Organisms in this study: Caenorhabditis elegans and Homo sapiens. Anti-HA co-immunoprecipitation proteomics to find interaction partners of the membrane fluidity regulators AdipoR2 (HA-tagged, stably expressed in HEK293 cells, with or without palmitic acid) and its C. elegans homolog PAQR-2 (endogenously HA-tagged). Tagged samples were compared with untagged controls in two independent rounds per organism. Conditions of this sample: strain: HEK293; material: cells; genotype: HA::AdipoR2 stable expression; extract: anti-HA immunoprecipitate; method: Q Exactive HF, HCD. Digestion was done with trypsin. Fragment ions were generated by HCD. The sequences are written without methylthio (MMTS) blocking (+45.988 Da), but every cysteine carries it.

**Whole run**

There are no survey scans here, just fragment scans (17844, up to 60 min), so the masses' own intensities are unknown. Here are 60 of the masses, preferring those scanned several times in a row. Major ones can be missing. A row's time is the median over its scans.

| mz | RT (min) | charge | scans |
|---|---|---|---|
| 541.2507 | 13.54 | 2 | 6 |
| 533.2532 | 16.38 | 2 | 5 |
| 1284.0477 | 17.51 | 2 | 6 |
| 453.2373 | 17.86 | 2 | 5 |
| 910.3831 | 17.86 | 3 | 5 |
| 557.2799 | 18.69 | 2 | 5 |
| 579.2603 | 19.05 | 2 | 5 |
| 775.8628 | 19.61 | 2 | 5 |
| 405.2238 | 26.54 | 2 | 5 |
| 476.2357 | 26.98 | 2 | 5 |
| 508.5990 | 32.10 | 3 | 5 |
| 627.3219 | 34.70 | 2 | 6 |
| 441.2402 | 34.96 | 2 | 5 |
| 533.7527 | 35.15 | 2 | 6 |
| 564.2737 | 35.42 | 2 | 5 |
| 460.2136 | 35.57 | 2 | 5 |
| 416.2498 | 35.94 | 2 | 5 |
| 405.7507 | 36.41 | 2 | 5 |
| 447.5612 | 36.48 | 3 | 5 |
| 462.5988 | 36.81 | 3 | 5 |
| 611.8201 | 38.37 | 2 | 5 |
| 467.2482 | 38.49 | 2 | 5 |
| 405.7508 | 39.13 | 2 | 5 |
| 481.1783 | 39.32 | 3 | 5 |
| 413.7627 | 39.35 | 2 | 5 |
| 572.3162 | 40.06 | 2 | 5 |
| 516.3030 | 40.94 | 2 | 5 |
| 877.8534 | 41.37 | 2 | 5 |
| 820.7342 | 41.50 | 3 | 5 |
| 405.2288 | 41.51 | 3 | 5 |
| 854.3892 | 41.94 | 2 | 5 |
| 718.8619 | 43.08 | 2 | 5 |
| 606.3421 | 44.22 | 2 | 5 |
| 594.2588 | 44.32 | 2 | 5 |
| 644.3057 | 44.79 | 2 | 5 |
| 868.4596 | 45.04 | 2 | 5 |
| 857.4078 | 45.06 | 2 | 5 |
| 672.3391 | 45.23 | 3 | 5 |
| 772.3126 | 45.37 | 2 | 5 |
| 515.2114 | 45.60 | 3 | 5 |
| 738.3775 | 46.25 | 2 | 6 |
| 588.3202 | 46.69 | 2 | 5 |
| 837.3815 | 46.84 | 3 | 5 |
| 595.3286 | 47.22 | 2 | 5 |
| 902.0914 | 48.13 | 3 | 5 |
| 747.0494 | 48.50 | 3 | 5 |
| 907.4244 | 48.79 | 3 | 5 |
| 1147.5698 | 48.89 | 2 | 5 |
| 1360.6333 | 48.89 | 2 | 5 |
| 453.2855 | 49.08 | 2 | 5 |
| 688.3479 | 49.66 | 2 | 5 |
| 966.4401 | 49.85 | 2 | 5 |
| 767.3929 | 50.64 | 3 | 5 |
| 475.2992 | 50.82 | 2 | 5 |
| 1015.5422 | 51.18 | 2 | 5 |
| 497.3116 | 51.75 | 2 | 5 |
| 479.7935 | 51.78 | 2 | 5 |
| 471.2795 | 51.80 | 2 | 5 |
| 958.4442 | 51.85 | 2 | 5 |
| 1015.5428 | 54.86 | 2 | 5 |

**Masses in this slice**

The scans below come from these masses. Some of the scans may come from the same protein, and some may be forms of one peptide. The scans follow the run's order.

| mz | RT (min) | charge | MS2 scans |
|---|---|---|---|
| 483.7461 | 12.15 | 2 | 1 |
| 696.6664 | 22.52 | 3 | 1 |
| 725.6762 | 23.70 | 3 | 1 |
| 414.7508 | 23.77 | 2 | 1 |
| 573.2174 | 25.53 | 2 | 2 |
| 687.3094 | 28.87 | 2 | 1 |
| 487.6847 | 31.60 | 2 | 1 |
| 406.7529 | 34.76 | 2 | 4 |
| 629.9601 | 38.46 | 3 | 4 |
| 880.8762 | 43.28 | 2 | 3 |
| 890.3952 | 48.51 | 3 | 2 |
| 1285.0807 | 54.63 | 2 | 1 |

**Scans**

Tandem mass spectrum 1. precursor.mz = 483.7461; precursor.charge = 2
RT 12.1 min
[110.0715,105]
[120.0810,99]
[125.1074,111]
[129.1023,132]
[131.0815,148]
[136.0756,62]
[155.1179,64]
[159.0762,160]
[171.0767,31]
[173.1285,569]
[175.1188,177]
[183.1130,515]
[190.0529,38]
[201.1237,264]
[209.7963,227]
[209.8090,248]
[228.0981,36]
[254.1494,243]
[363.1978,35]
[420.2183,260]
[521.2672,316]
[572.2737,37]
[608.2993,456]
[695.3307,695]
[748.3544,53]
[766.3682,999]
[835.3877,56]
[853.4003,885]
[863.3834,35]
Putative IDs:
1. LSASSTGSTR 0.99
Identified fragments:
[110.0715,105] = none
[120.0810,99] = none
[125.1074,111] = none
[129.1023,132] = none
[131.0815,148] = int. SA-CO
[136.0756,62] = none
[155.1179,64] = none
[159.0762,160] = int. SA
[171.0767,31] = none
[173.1285,569] = a2
[175.1188,177] = y1
[183.1130,515] = b2-H2O
[190.0529,38] = none
[201.1237,264] = b2
[209.7963,227] = none
[209.8090,248] = none
[228.0981,36] = none
[254.1494,243] = b3-H2O
[363.1978,35] = y3
[420.2183,260] = y4
[521.2672,316] = y5
[572.2737,37] = none
[608.2993,456] = y6
[695.3307,695] = y7
[748.3544,53] = y8-H2O
[766.3682,999] = y8
[835.3877,56] = y9-H2O
[853.4003,885] = y9
[863.3834,35] = none

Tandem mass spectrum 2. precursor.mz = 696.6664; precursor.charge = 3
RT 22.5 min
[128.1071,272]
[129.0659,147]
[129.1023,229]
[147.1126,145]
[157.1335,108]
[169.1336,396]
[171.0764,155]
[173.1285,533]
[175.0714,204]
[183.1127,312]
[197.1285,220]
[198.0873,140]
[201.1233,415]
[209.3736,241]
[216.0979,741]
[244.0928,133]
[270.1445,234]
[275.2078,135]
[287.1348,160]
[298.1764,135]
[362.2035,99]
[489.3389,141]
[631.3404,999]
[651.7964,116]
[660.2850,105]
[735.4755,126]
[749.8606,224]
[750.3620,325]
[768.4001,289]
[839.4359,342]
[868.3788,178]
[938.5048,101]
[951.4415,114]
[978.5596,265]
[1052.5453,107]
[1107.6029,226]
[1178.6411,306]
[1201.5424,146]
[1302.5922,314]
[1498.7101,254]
Putative IDs:
1. VTSSSQPVTCNVAHPATNTK 0.99
Identified fragments:
[128.1071,272] = none
[129.0659,147] = none
[129.1023,229] = y1-H2O
[147.1126,145] = y1
[157.1335,108] = none
[169.1336,396] = int. PV-CO
[171.0764,155] = none
[173.1285,533] = a2
[175.0714,204] = int. SS
[183.1127,312] = b2-H2O
[197.1285,220] = int. PV
[198.0873,140] = int. SQ-H2O
[201.1233,415] = b2
[209.3736,241] = none
[216.0979,741] = int. SQ
[244.0928,133] = none
[270.1445,234] = b3-H2O
[275.2078,135] = none
[287.1348,160] = int. ATN
[298.1764,135] = int. PVT
[362.2035,99] = y3
[489.3389,141] = none
[631.3404,999] = y6
[651.7964,116] = y12++
[660.2850,105] = int. PVTCNV
[735.4755,126] = none
[749.8606,224] = y14++
[750.3620,325] = y14++ 13C
[768.4001,289] = y7
[839.4359,342] = y8
[868.3788,178] = none
[938.5048,101] = y9
[951.4415,114] = none
[978.5596,265] = none
[1052.5453,107] = y10
[1107.6029,226] = none
[1178.6411,306] = none
[1201.5424,146] = y11
[1302.5922,314] = y12
[1498.7101,254] = y14

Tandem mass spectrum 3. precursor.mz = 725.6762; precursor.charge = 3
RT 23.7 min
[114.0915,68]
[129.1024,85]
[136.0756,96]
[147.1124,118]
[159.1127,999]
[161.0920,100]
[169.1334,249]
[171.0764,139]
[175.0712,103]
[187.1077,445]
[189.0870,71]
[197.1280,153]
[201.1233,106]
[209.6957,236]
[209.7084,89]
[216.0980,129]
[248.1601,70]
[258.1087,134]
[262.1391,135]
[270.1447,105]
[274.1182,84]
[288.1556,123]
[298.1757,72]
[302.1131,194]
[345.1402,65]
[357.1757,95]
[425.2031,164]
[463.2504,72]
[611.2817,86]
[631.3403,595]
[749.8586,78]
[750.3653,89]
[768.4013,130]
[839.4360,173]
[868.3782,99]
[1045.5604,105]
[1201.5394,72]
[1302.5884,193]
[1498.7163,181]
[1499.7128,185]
Compared with scan 2, the neutral mass is about 87.03 Da heavier. The peaks in common include scan 2's y1, y6, y7, y8, y11, y12, y14 and y14++. Moved by the same mass: scan 2's b2 to 288.1556 (b3 here).
Putative IDs:
1. SVTSSSQPVTCNVAHPATNTK 0.99
Identified fragments:
[114.0915,68] = none
[129.1024,85] = y1-H2O
[136.0756,96] = none
[147.1124,118] = y1
[159.1127,999] = a2
[161.0920,100] = int. TS-CO
[169.1334,249] = int. PV-CO
[171.0764,139] = int. TS-H2O
[175.0712,103] = int. SS
[187.1077,445] = b2
[189.0870,71] = int. TS
[197.1280,153] = int. PV
[201.1233,106] = int. VT
[209.6957,236] = none
[209.7084,89] = none
[216.0980,129] = int. SQ
[248.1601,70] = y2
[258.1087,134] = none
[262.1391,135] = none
[270.1447,105] = b3-H2O
[274.1182,84] = none
[288.1556,123] = b3
[298.1757,72] = int. PVT
[302.1131,194] = none
[345.1402,65] = none
[357.1757,95] = b4-H2O
[425.2031,164] = none
[463.2504,72] = y4
[611.2817,86] = none
[631.3403,595] = y6
[749.8586,78] = y14++
[750.3653,89] = y14++ 13C
[768.4013,130] = y7
[839.4360,173] = y8
[868.3782,99] = none
[1045.5604,105] = none
[1201.5394,72] = y11
[1302.5884,193] = y12
[1498.7163,181] = y14
[1499.7128,185] = y14 13C

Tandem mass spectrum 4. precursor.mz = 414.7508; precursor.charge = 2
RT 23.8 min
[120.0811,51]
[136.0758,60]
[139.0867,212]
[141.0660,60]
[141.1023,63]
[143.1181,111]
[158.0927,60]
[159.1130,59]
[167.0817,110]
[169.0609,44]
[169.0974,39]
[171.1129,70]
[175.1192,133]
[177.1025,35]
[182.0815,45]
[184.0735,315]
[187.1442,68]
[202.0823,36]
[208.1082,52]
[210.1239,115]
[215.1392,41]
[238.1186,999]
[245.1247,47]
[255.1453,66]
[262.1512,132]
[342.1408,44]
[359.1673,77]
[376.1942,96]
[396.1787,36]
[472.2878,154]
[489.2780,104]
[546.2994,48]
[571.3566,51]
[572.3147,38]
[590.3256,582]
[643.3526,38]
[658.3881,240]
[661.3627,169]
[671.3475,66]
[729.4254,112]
Putative IDs:
1. VASALP[+15.9949]VR 0.70
Identified fragments:
[120.0811,51] = none
[136.0758,60] = none
[139.0867,212] = none
[141.0660,60] = none
[141.1023,63] = none
[143.1181,111] = a2
[158.0927,60] = y1-NH3
[159.1130,59] = none
[167.0817,110] = none
[169.0609,44] = none
[169.0974,39] = none
[171.1129,70] = b2
[175.1192,133] = y1
[177.1025,35] = none
[182.0815,45] = none
[184.0735,315] = none
[187.1442,68] = none
[202.0823,36] = none
[208.1082,52] = none
[210.1239,115] = none
[215.1392,41] = none
[238.1186,999] = none
[245.1247,47] = none
[255.1453,66] = none
[262.1512,132] = none
[342.1408,44] = none
[359.1673,77] = none
[376.1942,96] = none
[396.1787,36] = none
[472.2878,154] = none
[489.2780,104] = none
[546.2994,48] = none
[571.3566,51] = y5
[572.3147,38] = none
[590.3256,582] = none
[643.3526,38] = none
[658.3881,240] = y6
[661.3627,169] = none
[671.3475,66] = none
[729.4254,112] = y7

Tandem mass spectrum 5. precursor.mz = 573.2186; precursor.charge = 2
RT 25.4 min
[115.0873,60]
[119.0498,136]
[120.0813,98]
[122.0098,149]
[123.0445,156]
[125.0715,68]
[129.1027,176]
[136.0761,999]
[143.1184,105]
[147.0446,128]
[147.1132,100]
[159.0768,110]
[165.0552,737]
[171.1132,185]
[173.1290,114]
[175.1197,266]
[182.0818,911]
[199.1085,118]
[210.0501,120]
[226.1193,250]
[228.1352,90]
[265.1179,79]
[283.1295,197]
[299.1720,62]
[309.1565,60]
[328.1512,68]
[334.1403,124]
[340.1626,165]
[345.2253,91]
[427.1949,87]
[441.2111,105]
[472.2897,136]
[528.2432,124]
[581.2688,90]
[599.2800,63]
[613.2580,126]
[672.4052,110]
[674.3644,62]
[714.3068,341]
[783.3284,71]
Putative IDs:
1. TPQNSADCTY 0.99
Identified fragments:
[115.0873,60] = none
[119.0498,136] = none
[120.0813,98] = none
[122.0098,149] = none
[123.0445,156] = none
[125.0715,68] = none
[129.1027,176] = none
[136.0761,999] = imm Y
[143.1184,105] = none
[147.0446,128] = none
[147.1132,100] = none
[159.0768,110] = int. SA
[165.0552,737] = none
[171.1132,185] = a2
[173.1290,114] = none
[175.1197,266] = none
[182.0818,911] = y1
[199.1085,118] = b2
[210.0501,120] = none
[226.1193,250] = int. PQ
[228.1352,90] = none
[265.1179,79] = y2-H2O
[283.1295,197] = y2
[299.1720,62] = a3
[309.1565,60] = b3-H2O
[328.1512,68] = none
[334.1403,124] = none
[340.1626,165] = int. PQN
[345.2253,91] = none
[427.1949,87] = int. PQNS
[441.2111,105] = b4
[472.2897,136] = none
[528.2432,124] = b5
[581.2688,90] = b6-H2O
[599.2800,63] = b6
[613.2580,126] = int. PQNSAD
[672.4052,110] = none
[674.3644,62] = none
[714.3068,341] = b7
[783.3284,71] = none

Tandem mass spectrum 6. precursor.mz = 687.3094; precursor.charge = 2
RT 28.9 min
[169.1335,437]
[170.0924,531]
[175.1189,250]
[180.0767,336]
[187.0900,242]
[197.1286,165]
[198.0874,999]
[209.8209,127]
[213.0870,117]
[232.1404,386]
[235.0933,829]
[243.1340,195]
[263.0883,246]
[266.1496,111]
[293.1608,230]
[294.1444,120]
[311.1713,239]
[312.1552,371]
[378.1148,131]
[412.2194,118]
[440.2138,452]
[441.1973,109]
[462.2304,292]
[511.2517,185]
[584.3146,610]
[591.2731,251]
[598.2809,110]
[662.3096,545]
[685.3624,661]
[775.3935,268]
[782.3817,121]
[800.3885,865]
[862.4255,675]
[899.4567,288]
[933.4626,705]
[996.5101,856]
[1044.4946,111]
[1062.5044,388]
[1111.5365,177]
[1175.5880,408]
Putative IDs:
1. CLDPVDTPNPTR 0.90
Identified fragments:
[169.1335,437] = none
[170.0924,531] = none
[175.1189,250] = y1
[180.0767,336] = none
[187.0900,242] = none
[197.1286,165] = none
[198.0874,999] = none
[209.8209,127] = none
[213.0870,117] = none
[232.1404,386] = none
[235.0933,829] = a2
[243.1340,195] = none
[263.0883,246] = b2
[266.1496,111] = none
[293.1608,230] = none
[294.1444,120] = none
[311.1713,239] = none
[312.1552,371] = int. DPV
[378.1148,131] = b3
[412.2194,118] = none
[440.2138,452] = none
[441.1973,109] = none
[462.2304,292] = none
[511.2517,185] = none
[584.3146,610] = y5
[591.2731,251] = none
[598.2809,110] = none
[662.3096,545] = none
[685.3624,661] = y6
[775.3935,268] = none
[782.3817,121] = y7-H2O
[800.3885,865] = y7
[862.4255,675] = none
[899.4567,288] = y8
[933.4626,705] = none
[996.5101,856] = y9
[1044.4946,111] = none
[1062.5044,388] = none
[1111.5365,177] = y10
[1175.5880,408] = none

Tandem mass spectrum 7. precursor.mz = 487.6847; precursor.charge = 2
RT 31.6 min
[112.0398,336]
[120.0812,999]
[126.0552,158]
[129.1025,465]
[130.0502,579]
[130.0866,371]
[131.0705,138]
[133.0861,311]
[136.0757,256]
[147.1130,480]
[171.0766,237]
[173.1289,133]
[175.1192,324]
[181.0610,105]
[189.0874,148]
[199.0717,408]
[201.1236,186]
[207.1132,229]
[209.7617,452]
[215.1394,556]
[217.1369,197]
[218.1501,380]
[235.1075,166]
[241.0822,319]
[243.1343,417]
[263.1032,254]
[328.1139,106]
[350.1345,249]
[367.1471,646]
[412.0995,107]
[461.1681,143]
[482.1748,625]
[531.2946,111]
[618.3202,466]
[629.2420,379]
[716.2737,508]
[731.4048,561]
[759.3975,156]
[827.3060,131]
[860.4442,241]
Putative IDs:
1. [+42.0106]-SESFDCAK 0.99
Identified fragments:
[112.0398,336] = none
[120.0812,999] = imm F
[126.0552,158] = none
[129.1025,465] = y1-H2O
[130.0502,579] = b1
[130.0866,371] = y1-NH3
[131.0705,138] = none
[133.0861,311] = none
[136.0757,256] = none
[147.1130,480] = y1
[171.0766,237] = none
[173.1289,133] = none
[175.1192,324] = none
[181.0610,105] = none
[189.0874,148] = none
[199.0717,408] = none
[201.1236,186] = y2-NH3
[207.1132,229] = int. SF-CO
[209.7617,452] = none
[215.1394,556] = none
[217.1369,197] = none
[218.1501,380] = y2
[235.1075,166] = int. SF
[241.0822,319] = b2-H2O
[243.1343,417] = none
[263.1032,254] = int. FD
[328.1139,106] = b3-H2O
[350.1345,249] = int. SFD
[367.1471,646] = y3
[412.0995,107] = int. FDC
[461.1681,143] = none
[482.1748,625] = y4
[531.2946,111] = none
[618.3202,466] = none
[629.2420,379] = y5
[716.2737,508] = y6
[731.4048,561] = none
[759.3975,156] = none
[827.3060,131] = y7-H2O
[860.4442,241] = none

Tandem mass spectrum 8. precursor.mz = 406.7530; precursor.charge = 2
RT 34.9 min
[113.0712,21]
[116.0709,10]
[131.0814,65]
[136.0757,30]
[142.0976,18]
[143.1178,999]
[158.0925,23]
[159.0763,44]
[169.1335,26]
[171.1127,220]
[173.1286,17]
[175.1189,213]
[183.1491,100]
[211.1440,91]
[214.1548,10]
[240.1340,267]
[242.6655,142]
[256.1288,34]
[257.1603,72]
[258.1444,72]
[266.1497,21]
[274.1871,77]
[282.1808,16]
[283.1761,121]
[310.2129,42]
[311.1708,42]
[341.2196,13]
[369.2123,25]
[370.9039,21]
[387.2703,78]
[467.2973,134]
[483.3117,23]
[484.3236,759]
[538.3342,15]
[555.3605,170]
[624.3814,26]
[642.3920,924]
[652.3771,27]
Putative IDs:
1. VASAPLVR 0.45
2. VASALPVR 0.30
Identified fragments (best match):
[113.0712,21] = none
[116.0709,10] = none
[131.0814,65] = int. AS-CO
[136.0757,30] = none
[142.0976,18] = none
[143.1178,999] = a2
[158.0925,23] = y1-NH3
[159.0763,44] = int. AS
[169.1335,26] = none
[171.1127,220] = b2
[173.1286,17] = none
[175.1189,213] = y1
[183.1491,100] = int. PL-CO
[211.1440,91] = int. PL
[214.1548,10] = none
[240.1340,267] = b3-H2O
[242.6655,142] = y4++
[256.1288,34] = int. SAP
[257.1603,72] = y2-NH3
[258.1444,72] = b3
[266.1497,21] = none
[274.1871,77] = y2
[282.1808,16] = int. APL
[283.1761,121] = none
[310.2129,42] = int. PLV
[311.1708,42] = b4-H2O
[341.2196,13] = none
[369.2123,25] = int. SAPL
[370.9039,21] = none
[387.2703,78] = y3
[467.2973,134] = y4-NH3
[483.3117,23] = none
[484.3236,759] = y4
[538.3342,15] = y5-NH3
[555.3605,170] = y5
[624.3814,26] = y6-H2O
[642.3920,924] = y6
[652.3771,27] = none

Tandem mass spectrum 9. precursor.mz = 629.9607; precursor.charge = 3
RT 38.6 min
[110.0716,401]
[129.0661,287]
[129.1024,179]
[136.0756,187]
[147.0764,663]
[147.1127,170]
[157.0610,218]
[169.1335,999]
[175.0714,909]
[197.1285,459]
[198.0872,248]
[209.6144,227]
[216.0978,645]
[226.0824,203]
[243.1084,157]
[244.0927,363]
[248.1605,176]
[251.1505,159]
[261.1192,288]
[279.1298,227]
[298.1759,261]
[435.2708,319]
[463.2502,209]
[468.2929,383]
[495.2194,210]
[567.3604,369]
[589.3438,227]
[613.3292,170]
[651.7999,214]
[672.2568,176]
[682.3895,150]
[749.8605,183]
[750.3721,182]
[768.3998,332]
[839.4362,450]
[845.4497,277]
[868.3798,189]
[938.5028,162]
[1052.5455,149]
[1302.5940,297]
Relative to scan 2, the neutral mass is about 200.12 Da lighter. Recurring here: that scan's y1, y7, y8, y9, y10, y12, y12++ and y14++.
Putative IDs:
1. SSSQPVTCNVAHPATNTK 0.99
Identified fragments:
[110.0716,401] = imm H
[129.0661,287] = none
[129.1024,179] = y1-H2O
[136.0756,187] = none
[147.0764,663] = a2
[147.1127,170] = y1
[157.0610,218] = b2-H2O
[169.1335,999] = int. PV-CO
[175.0714,909] = b2
[197.1285,459] = int. PV
[198.0872,248] = int. SQ-H2O
[209.6144,227] = none
[216.0978,645] = int. SQ
[226.0824,203] = none
[243.1084,157] = none
[244.0927,363] = b3-H2O
[248.1605,176] = y2
[251.1505,159] = none
[261.1192,288] = none
[279.1298,227] = none
[298.1759,261] = int. PVT
[435.2708,319] = none
[463.2502,209] = y4
[468.2929,383] = none
[495.2194,210] = none
[567.3604,369] = none
[589.3438,227] = none
[613.3292,170] = y6-H2O
[651.7999,214] = y12++
[672.2568,176] = none
[682.3895,150] = none
[749.8605,183] = y14++
[750.3721,182] = none
[768.3998,332] = y7
[839.4362,450] = y8
[845.4497,277] = none
[868.3798,189] = none
[938.5028,162] = y9
[1052.5455,149] = y10
[1302.5940,297] = y12

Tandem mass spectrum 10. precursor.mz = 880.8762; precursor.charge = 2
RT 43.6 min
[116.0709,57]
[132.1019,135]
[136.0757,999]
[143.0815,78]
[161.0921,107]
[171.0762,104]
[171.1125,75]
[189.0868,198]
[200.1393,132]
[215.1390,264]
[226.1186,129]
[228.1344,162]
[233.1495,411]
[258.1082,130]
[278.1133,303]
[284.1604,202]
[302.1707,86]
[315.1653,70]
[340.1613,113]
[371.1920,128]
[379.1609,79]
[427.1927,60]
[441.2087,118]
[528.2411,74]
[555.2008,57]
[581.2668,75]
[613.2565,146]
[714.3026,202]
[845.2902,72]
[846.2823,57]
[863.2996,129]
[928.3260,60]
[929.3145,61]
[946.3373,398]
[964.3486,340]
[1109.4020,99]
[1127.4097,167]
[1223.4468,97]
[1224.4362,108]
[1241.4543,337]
Against scan 5, this peptide measures about 615.32 Da heavier. Shared peaks include scan 5's b4, b5 and b7.
Putative IDs:
1. TPQNSADCTYNLSSTL 0.98
Identified fragments:
[116.0709,57] = none
[132.1019,135] = y1
[136.0757,999] = imm Y
[143.0815,78] = none
[161.0921,107] = int. ST-CO
[171.0762,104] = int. ST-H2O
[171.1125,75] = a2
[189.0868,198] = int. ST
[200.1393,132] = int. NL-CO
[215.1390,264] = y2-H2O
[226.1186,129] = int. PQ
[228.1344,162] = int. NL
[233.1495,411] = y2
[258.1082,130] = none
[278.1133,303] = int. YN
[284.1604,202] = none
[302.1707,86] = y3-H2O
[315.1653,70] = int. NLS
[340.1613,113] = int. PQN
[371.1920,128] = none
[379.1609,79] = int. TYN
[427.1927,60] = int. PQNS
[441.2087,118] = b4
[528.2411,74] = b5
[555.2008,57] = none
[581.2668,75] = b6-H2O
[613.2565,146] = int. PQNSAD
[714.3026,202] = b7
[845.2902,72] = b8-H2O
[846.2823,57] = b8-NH3
[863.2996,129] = b8
[928.3260,60] = none
[929.3145,61] = none
[946.3373,398] = b9-H2O
[964.3486,340] = b9
[1109.4020,99] = b10-H2O
[1127.4097,167] = b10
[1223.4468,97] = b11-H2O
[1224.4362,108] = b11-NH3
[1241.4543,337] = b11

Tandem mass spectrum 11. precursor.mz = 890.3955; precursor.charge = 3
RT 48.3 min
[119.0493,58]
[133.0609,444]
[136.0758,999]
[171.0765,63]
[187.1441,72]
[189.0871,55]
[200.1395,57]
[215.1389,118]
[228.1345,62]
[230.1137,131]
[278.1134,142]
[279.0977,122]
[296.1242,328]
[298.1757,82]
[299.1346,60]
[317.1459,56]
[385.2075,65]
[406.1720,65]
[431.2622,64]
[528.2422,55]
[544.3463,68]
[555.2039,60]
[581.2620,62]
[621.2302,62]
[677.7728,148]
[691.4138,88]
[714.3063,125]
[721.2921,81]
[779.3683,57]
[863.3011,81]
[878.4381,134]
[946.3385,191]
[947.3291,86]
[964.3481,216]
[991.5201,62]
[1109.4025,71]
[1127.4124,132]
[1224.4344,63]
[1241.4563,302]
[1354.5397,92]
Against scan 10, this peptide measures about 908.43 Da heavier. Recurring here: that scan's b5, b7, b8, b9, b10 and b11.
Putative IDs:
1. TPQNSADCTYNLSSTLTLTSTQYN 0.90
Identified fragments:
[119.0493,58] = none
[133.0609,444] = y1
[136.0758,999] = imm Y
[171.0765,63] = int. ST-H2O
[187.1441,72] = int. TL-CO
[189.0871,55] = int. ST
[200.1395,57] = int. NL-CO
[215.1389,118] = int. TL
[228.1345,62] = int. NL
[230.1137,131] = int. TQ
[278.1134,142] = y2-H2O
[279.0977,122] = y2-NH3
[296.1242,328] = y2
[298.1757,82] = none
[299.1346,60] = int. STQ-H2O
[317.1459,56] = int. STQ
[385.2075,65] = none
[406.1720,65] = y3-H2O
[431.2622,64] = none
[528.2422,55] = b5
[544.3463,68] = none
[555.2039,60] = none
[581.2620,62] = b6-H2O
[621.2302,62] = none
[677.7728,148] = none
[691.4138,88] = none
[714.3063,125] = b7
[721.2921,81] = none
[779.3683,57] = none
[863.3011,81] = b8
[878.4381,134] = none
[946.3385,191] = b9-H2O
[947.3291,86] = b9-NH3
[964.3481,216] = b9
[991.5201,62] = none
[1109.4025,71] = b10-H2O
[1127.4124,132] = b10
[1224.4344,63] = b11-NH3
[1241.4563,302] = b11
[1354.5397,92] = b12

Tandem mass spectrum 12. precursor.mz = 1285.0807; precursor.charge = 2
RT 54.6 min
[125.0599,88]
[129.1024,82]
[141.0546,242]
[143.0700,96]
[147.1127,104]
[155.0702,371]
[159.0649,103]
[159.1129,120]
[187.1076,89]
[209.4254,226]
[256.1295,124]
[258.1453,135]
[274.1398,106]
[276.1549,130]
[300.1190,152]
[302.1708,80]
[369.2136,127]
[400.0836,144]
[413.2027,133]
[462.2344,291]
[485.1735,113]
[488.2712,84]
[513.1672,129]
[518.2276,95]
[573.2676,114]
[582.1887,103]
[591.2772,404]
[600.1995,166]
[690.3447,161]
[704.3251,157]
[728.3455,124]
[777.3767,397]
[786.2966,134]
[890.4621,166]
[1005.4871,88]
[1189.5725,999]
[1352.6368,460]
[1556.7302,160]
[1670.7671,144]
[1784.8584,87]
Putative IDs:
1. SVSLTCM[+15.9949]INGFYPSDISVEWEK picked at isotope +2 0.98
Identified fragments:
[125.0599,88] = none
[129.1024,82] = y1-H2O
[141.0546,242] = none
[143.0700,96] = none
[147.1127,104] = y1
[155.0702,371] = none
[159.0649,103] = none
[159.1129,120] = a2
[187.1076,89] = b2
[209.4254,226] = none
[256.1295,124] = b3-H2O
[258.1453,135] = y2-H2O
[274.1398,106] = b3
[276.1549,130] = y2
[300.1190,152] = int. PSD
[302.1708,80] = int. SLT
[369.2136,127] = b4-H2O
[400.0836,144] = none
[413.2027,133] = int. PSDI
[462.2344,291] = y3
[485.1735,113] = none
[488.2712,84] = b5
[513.1672,129] = none
[518.2276,95] = none
[573.2676,114] = y4-H2O
[582.1887,103] = none
[591.2772,404] = y4
[600.1995,166] = none
[690.3447,161] = y5
[704.3251,157] = none
[728.3455,124] = none
[777.3767,397] = y6
[786.2966,134] = none
[890.4621,166] = y7
[1005.4871,88] = y8
[1189.5725,999] = y10
[1352.6368,460] = y11
[1556.7302,160] = y13
[1670.7671,144] = y14
[1784.8584,87] = none

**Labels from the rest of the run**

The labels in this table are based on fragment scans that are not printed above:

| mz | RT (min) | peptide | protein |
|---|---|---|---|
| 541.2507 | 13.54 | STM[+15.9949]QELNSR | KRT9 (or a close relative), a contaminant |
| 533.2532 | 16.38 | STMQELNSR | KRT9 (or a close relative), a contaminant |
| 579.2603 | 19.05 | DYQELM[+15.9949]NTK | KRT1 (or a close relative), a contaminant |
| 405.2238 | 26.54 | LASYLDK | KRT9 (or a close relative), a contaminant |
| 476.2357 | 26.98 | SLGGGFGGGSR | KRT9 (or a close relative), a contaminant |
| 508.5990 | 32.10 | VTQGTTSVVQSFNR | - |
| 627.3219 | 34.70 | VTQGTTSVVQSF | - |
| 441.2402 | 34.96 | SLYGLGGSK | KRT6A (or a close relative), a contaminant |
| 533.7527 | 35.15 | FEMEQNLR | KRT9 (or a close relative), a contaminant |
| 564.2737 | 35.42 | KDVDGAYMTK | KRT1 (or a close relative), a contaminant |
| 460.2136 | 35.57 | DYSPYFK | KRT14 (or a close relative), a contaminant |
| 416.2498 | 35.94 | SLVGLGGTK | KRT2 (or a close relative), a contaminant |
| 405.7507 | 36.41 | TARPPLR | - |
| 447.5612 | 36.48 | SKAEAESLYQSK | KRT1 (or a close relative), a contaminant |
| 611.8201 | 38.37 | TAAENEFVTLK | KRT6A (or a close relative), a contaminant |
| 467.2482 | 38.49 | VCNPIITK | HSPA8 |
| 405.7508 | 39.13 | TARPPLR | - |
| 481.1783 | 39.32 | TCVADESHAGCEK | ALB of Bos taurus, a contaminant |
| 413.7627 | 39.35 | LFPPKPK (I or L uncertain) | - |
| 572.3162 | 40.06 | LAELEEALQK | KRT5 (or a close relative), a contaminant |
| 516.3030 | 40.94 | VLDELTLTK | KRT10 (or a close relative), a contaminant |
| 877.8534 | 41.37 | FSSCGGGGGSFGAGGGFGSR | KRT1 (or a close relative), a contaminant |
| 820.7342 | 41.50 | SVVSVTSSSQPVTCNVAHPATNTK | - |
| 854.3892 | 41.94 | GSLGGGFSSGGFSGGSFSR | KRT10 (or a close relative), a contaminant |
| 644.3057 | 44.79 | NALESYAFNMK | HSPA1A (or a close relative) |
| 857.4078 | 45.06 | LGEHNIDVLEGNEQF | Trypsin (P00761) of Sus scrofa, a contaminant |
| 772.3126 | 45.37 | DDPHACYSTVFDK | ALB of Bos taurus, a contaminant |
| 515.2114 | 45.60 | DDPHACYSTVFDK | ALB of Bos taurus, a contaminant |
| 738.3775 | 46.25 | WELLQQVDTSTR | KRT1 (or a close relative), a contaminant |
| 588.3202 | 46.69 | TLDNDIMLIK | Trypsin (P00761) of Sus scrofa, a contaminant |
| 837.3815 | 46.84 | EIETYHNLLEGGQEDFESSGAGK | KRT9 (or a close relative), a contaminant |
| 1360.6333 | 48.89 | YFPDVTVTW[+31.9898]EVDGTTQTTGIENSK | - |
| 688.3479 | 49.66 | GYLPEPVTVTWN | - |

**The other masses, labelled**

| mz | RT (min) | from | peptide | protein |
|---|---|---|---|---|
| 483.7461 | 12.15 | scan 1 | LSASSTGSTR | BCAR1 |
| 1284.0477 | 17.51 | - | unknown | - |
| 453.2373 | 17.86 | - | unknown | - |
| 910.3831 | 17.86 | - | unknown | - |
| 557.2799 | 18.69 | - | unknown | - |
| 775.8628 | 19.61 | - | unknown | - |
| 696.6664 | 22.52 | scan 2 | VTSSSQPVTCNVAHPATNTK | - |
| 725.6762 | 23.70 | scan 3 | SVTSSSQPVTCNVAHPATNTK | - |
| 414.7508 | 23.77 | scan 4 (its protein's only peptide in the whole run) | VASALP[+15.9949]VR (uncertain) | T27F2.1, if the peptide is right (rests on one peptide) |
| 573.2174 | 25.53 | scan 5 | TPQNSADCTY | - |
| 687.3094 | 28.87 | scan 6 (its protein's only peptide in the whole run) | CLDPVDTPNPTR | SLPI (rests on one peptide) |
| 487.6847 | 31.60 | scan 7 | [+42.0106]-SESFDCAK | FHL3 |
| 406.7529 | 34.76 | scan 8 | VASAPLVR (only a guess) | - |
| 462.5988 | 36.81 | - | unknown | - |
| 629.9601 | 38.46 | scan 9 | SSSQPVTCNVAHPATNTK | - |
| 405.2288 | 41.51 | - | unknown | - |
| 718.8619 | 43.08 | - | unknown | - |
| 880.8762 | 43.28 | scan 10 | TPQNSADCTYNLSSTL | - |
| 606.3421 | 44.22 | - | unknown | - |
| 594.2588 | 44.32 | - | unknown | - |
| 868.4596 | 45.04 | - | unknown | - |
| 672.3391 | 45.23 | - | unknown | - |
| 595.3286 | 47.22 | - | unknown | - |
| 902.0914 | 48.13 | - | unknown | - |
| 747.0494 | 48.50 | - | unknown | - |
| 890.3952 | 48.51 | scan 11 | TPQNSADCTYNLSSTLTLTSTQYN | - |
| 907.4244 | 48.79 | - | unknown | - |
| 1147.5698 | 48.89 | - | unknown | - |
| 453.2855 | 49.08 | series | probably an ethoxylated polymer, one of a series 44.026 Da apart in neutral mass | - |
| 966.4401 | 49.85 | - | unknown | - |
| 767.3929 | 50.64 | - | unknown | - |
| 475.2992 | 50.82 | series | probably an ethoxylated polymer, one of a series 44.026 Da apart in neutral mass | - |
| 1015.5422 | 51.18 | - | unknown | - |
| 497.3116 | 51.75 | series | probably an ethoxylated polymer, one of a series 44.026 Da apart in neutral mass | - |
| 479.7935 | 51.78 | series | probably an ethoxylated polymer, one of a series 44.026 Da apart in neutral mass | - |
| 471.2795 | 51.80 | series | probably an ethoxylated polymer, one of a series 44.026 Da apart in neutral mass | - |
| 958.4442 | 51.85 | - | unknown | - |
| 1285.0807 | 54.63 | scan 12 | SVSLTCM[+15.9949]INGFYPSDISVEWEK picked at isotope +2 | - |
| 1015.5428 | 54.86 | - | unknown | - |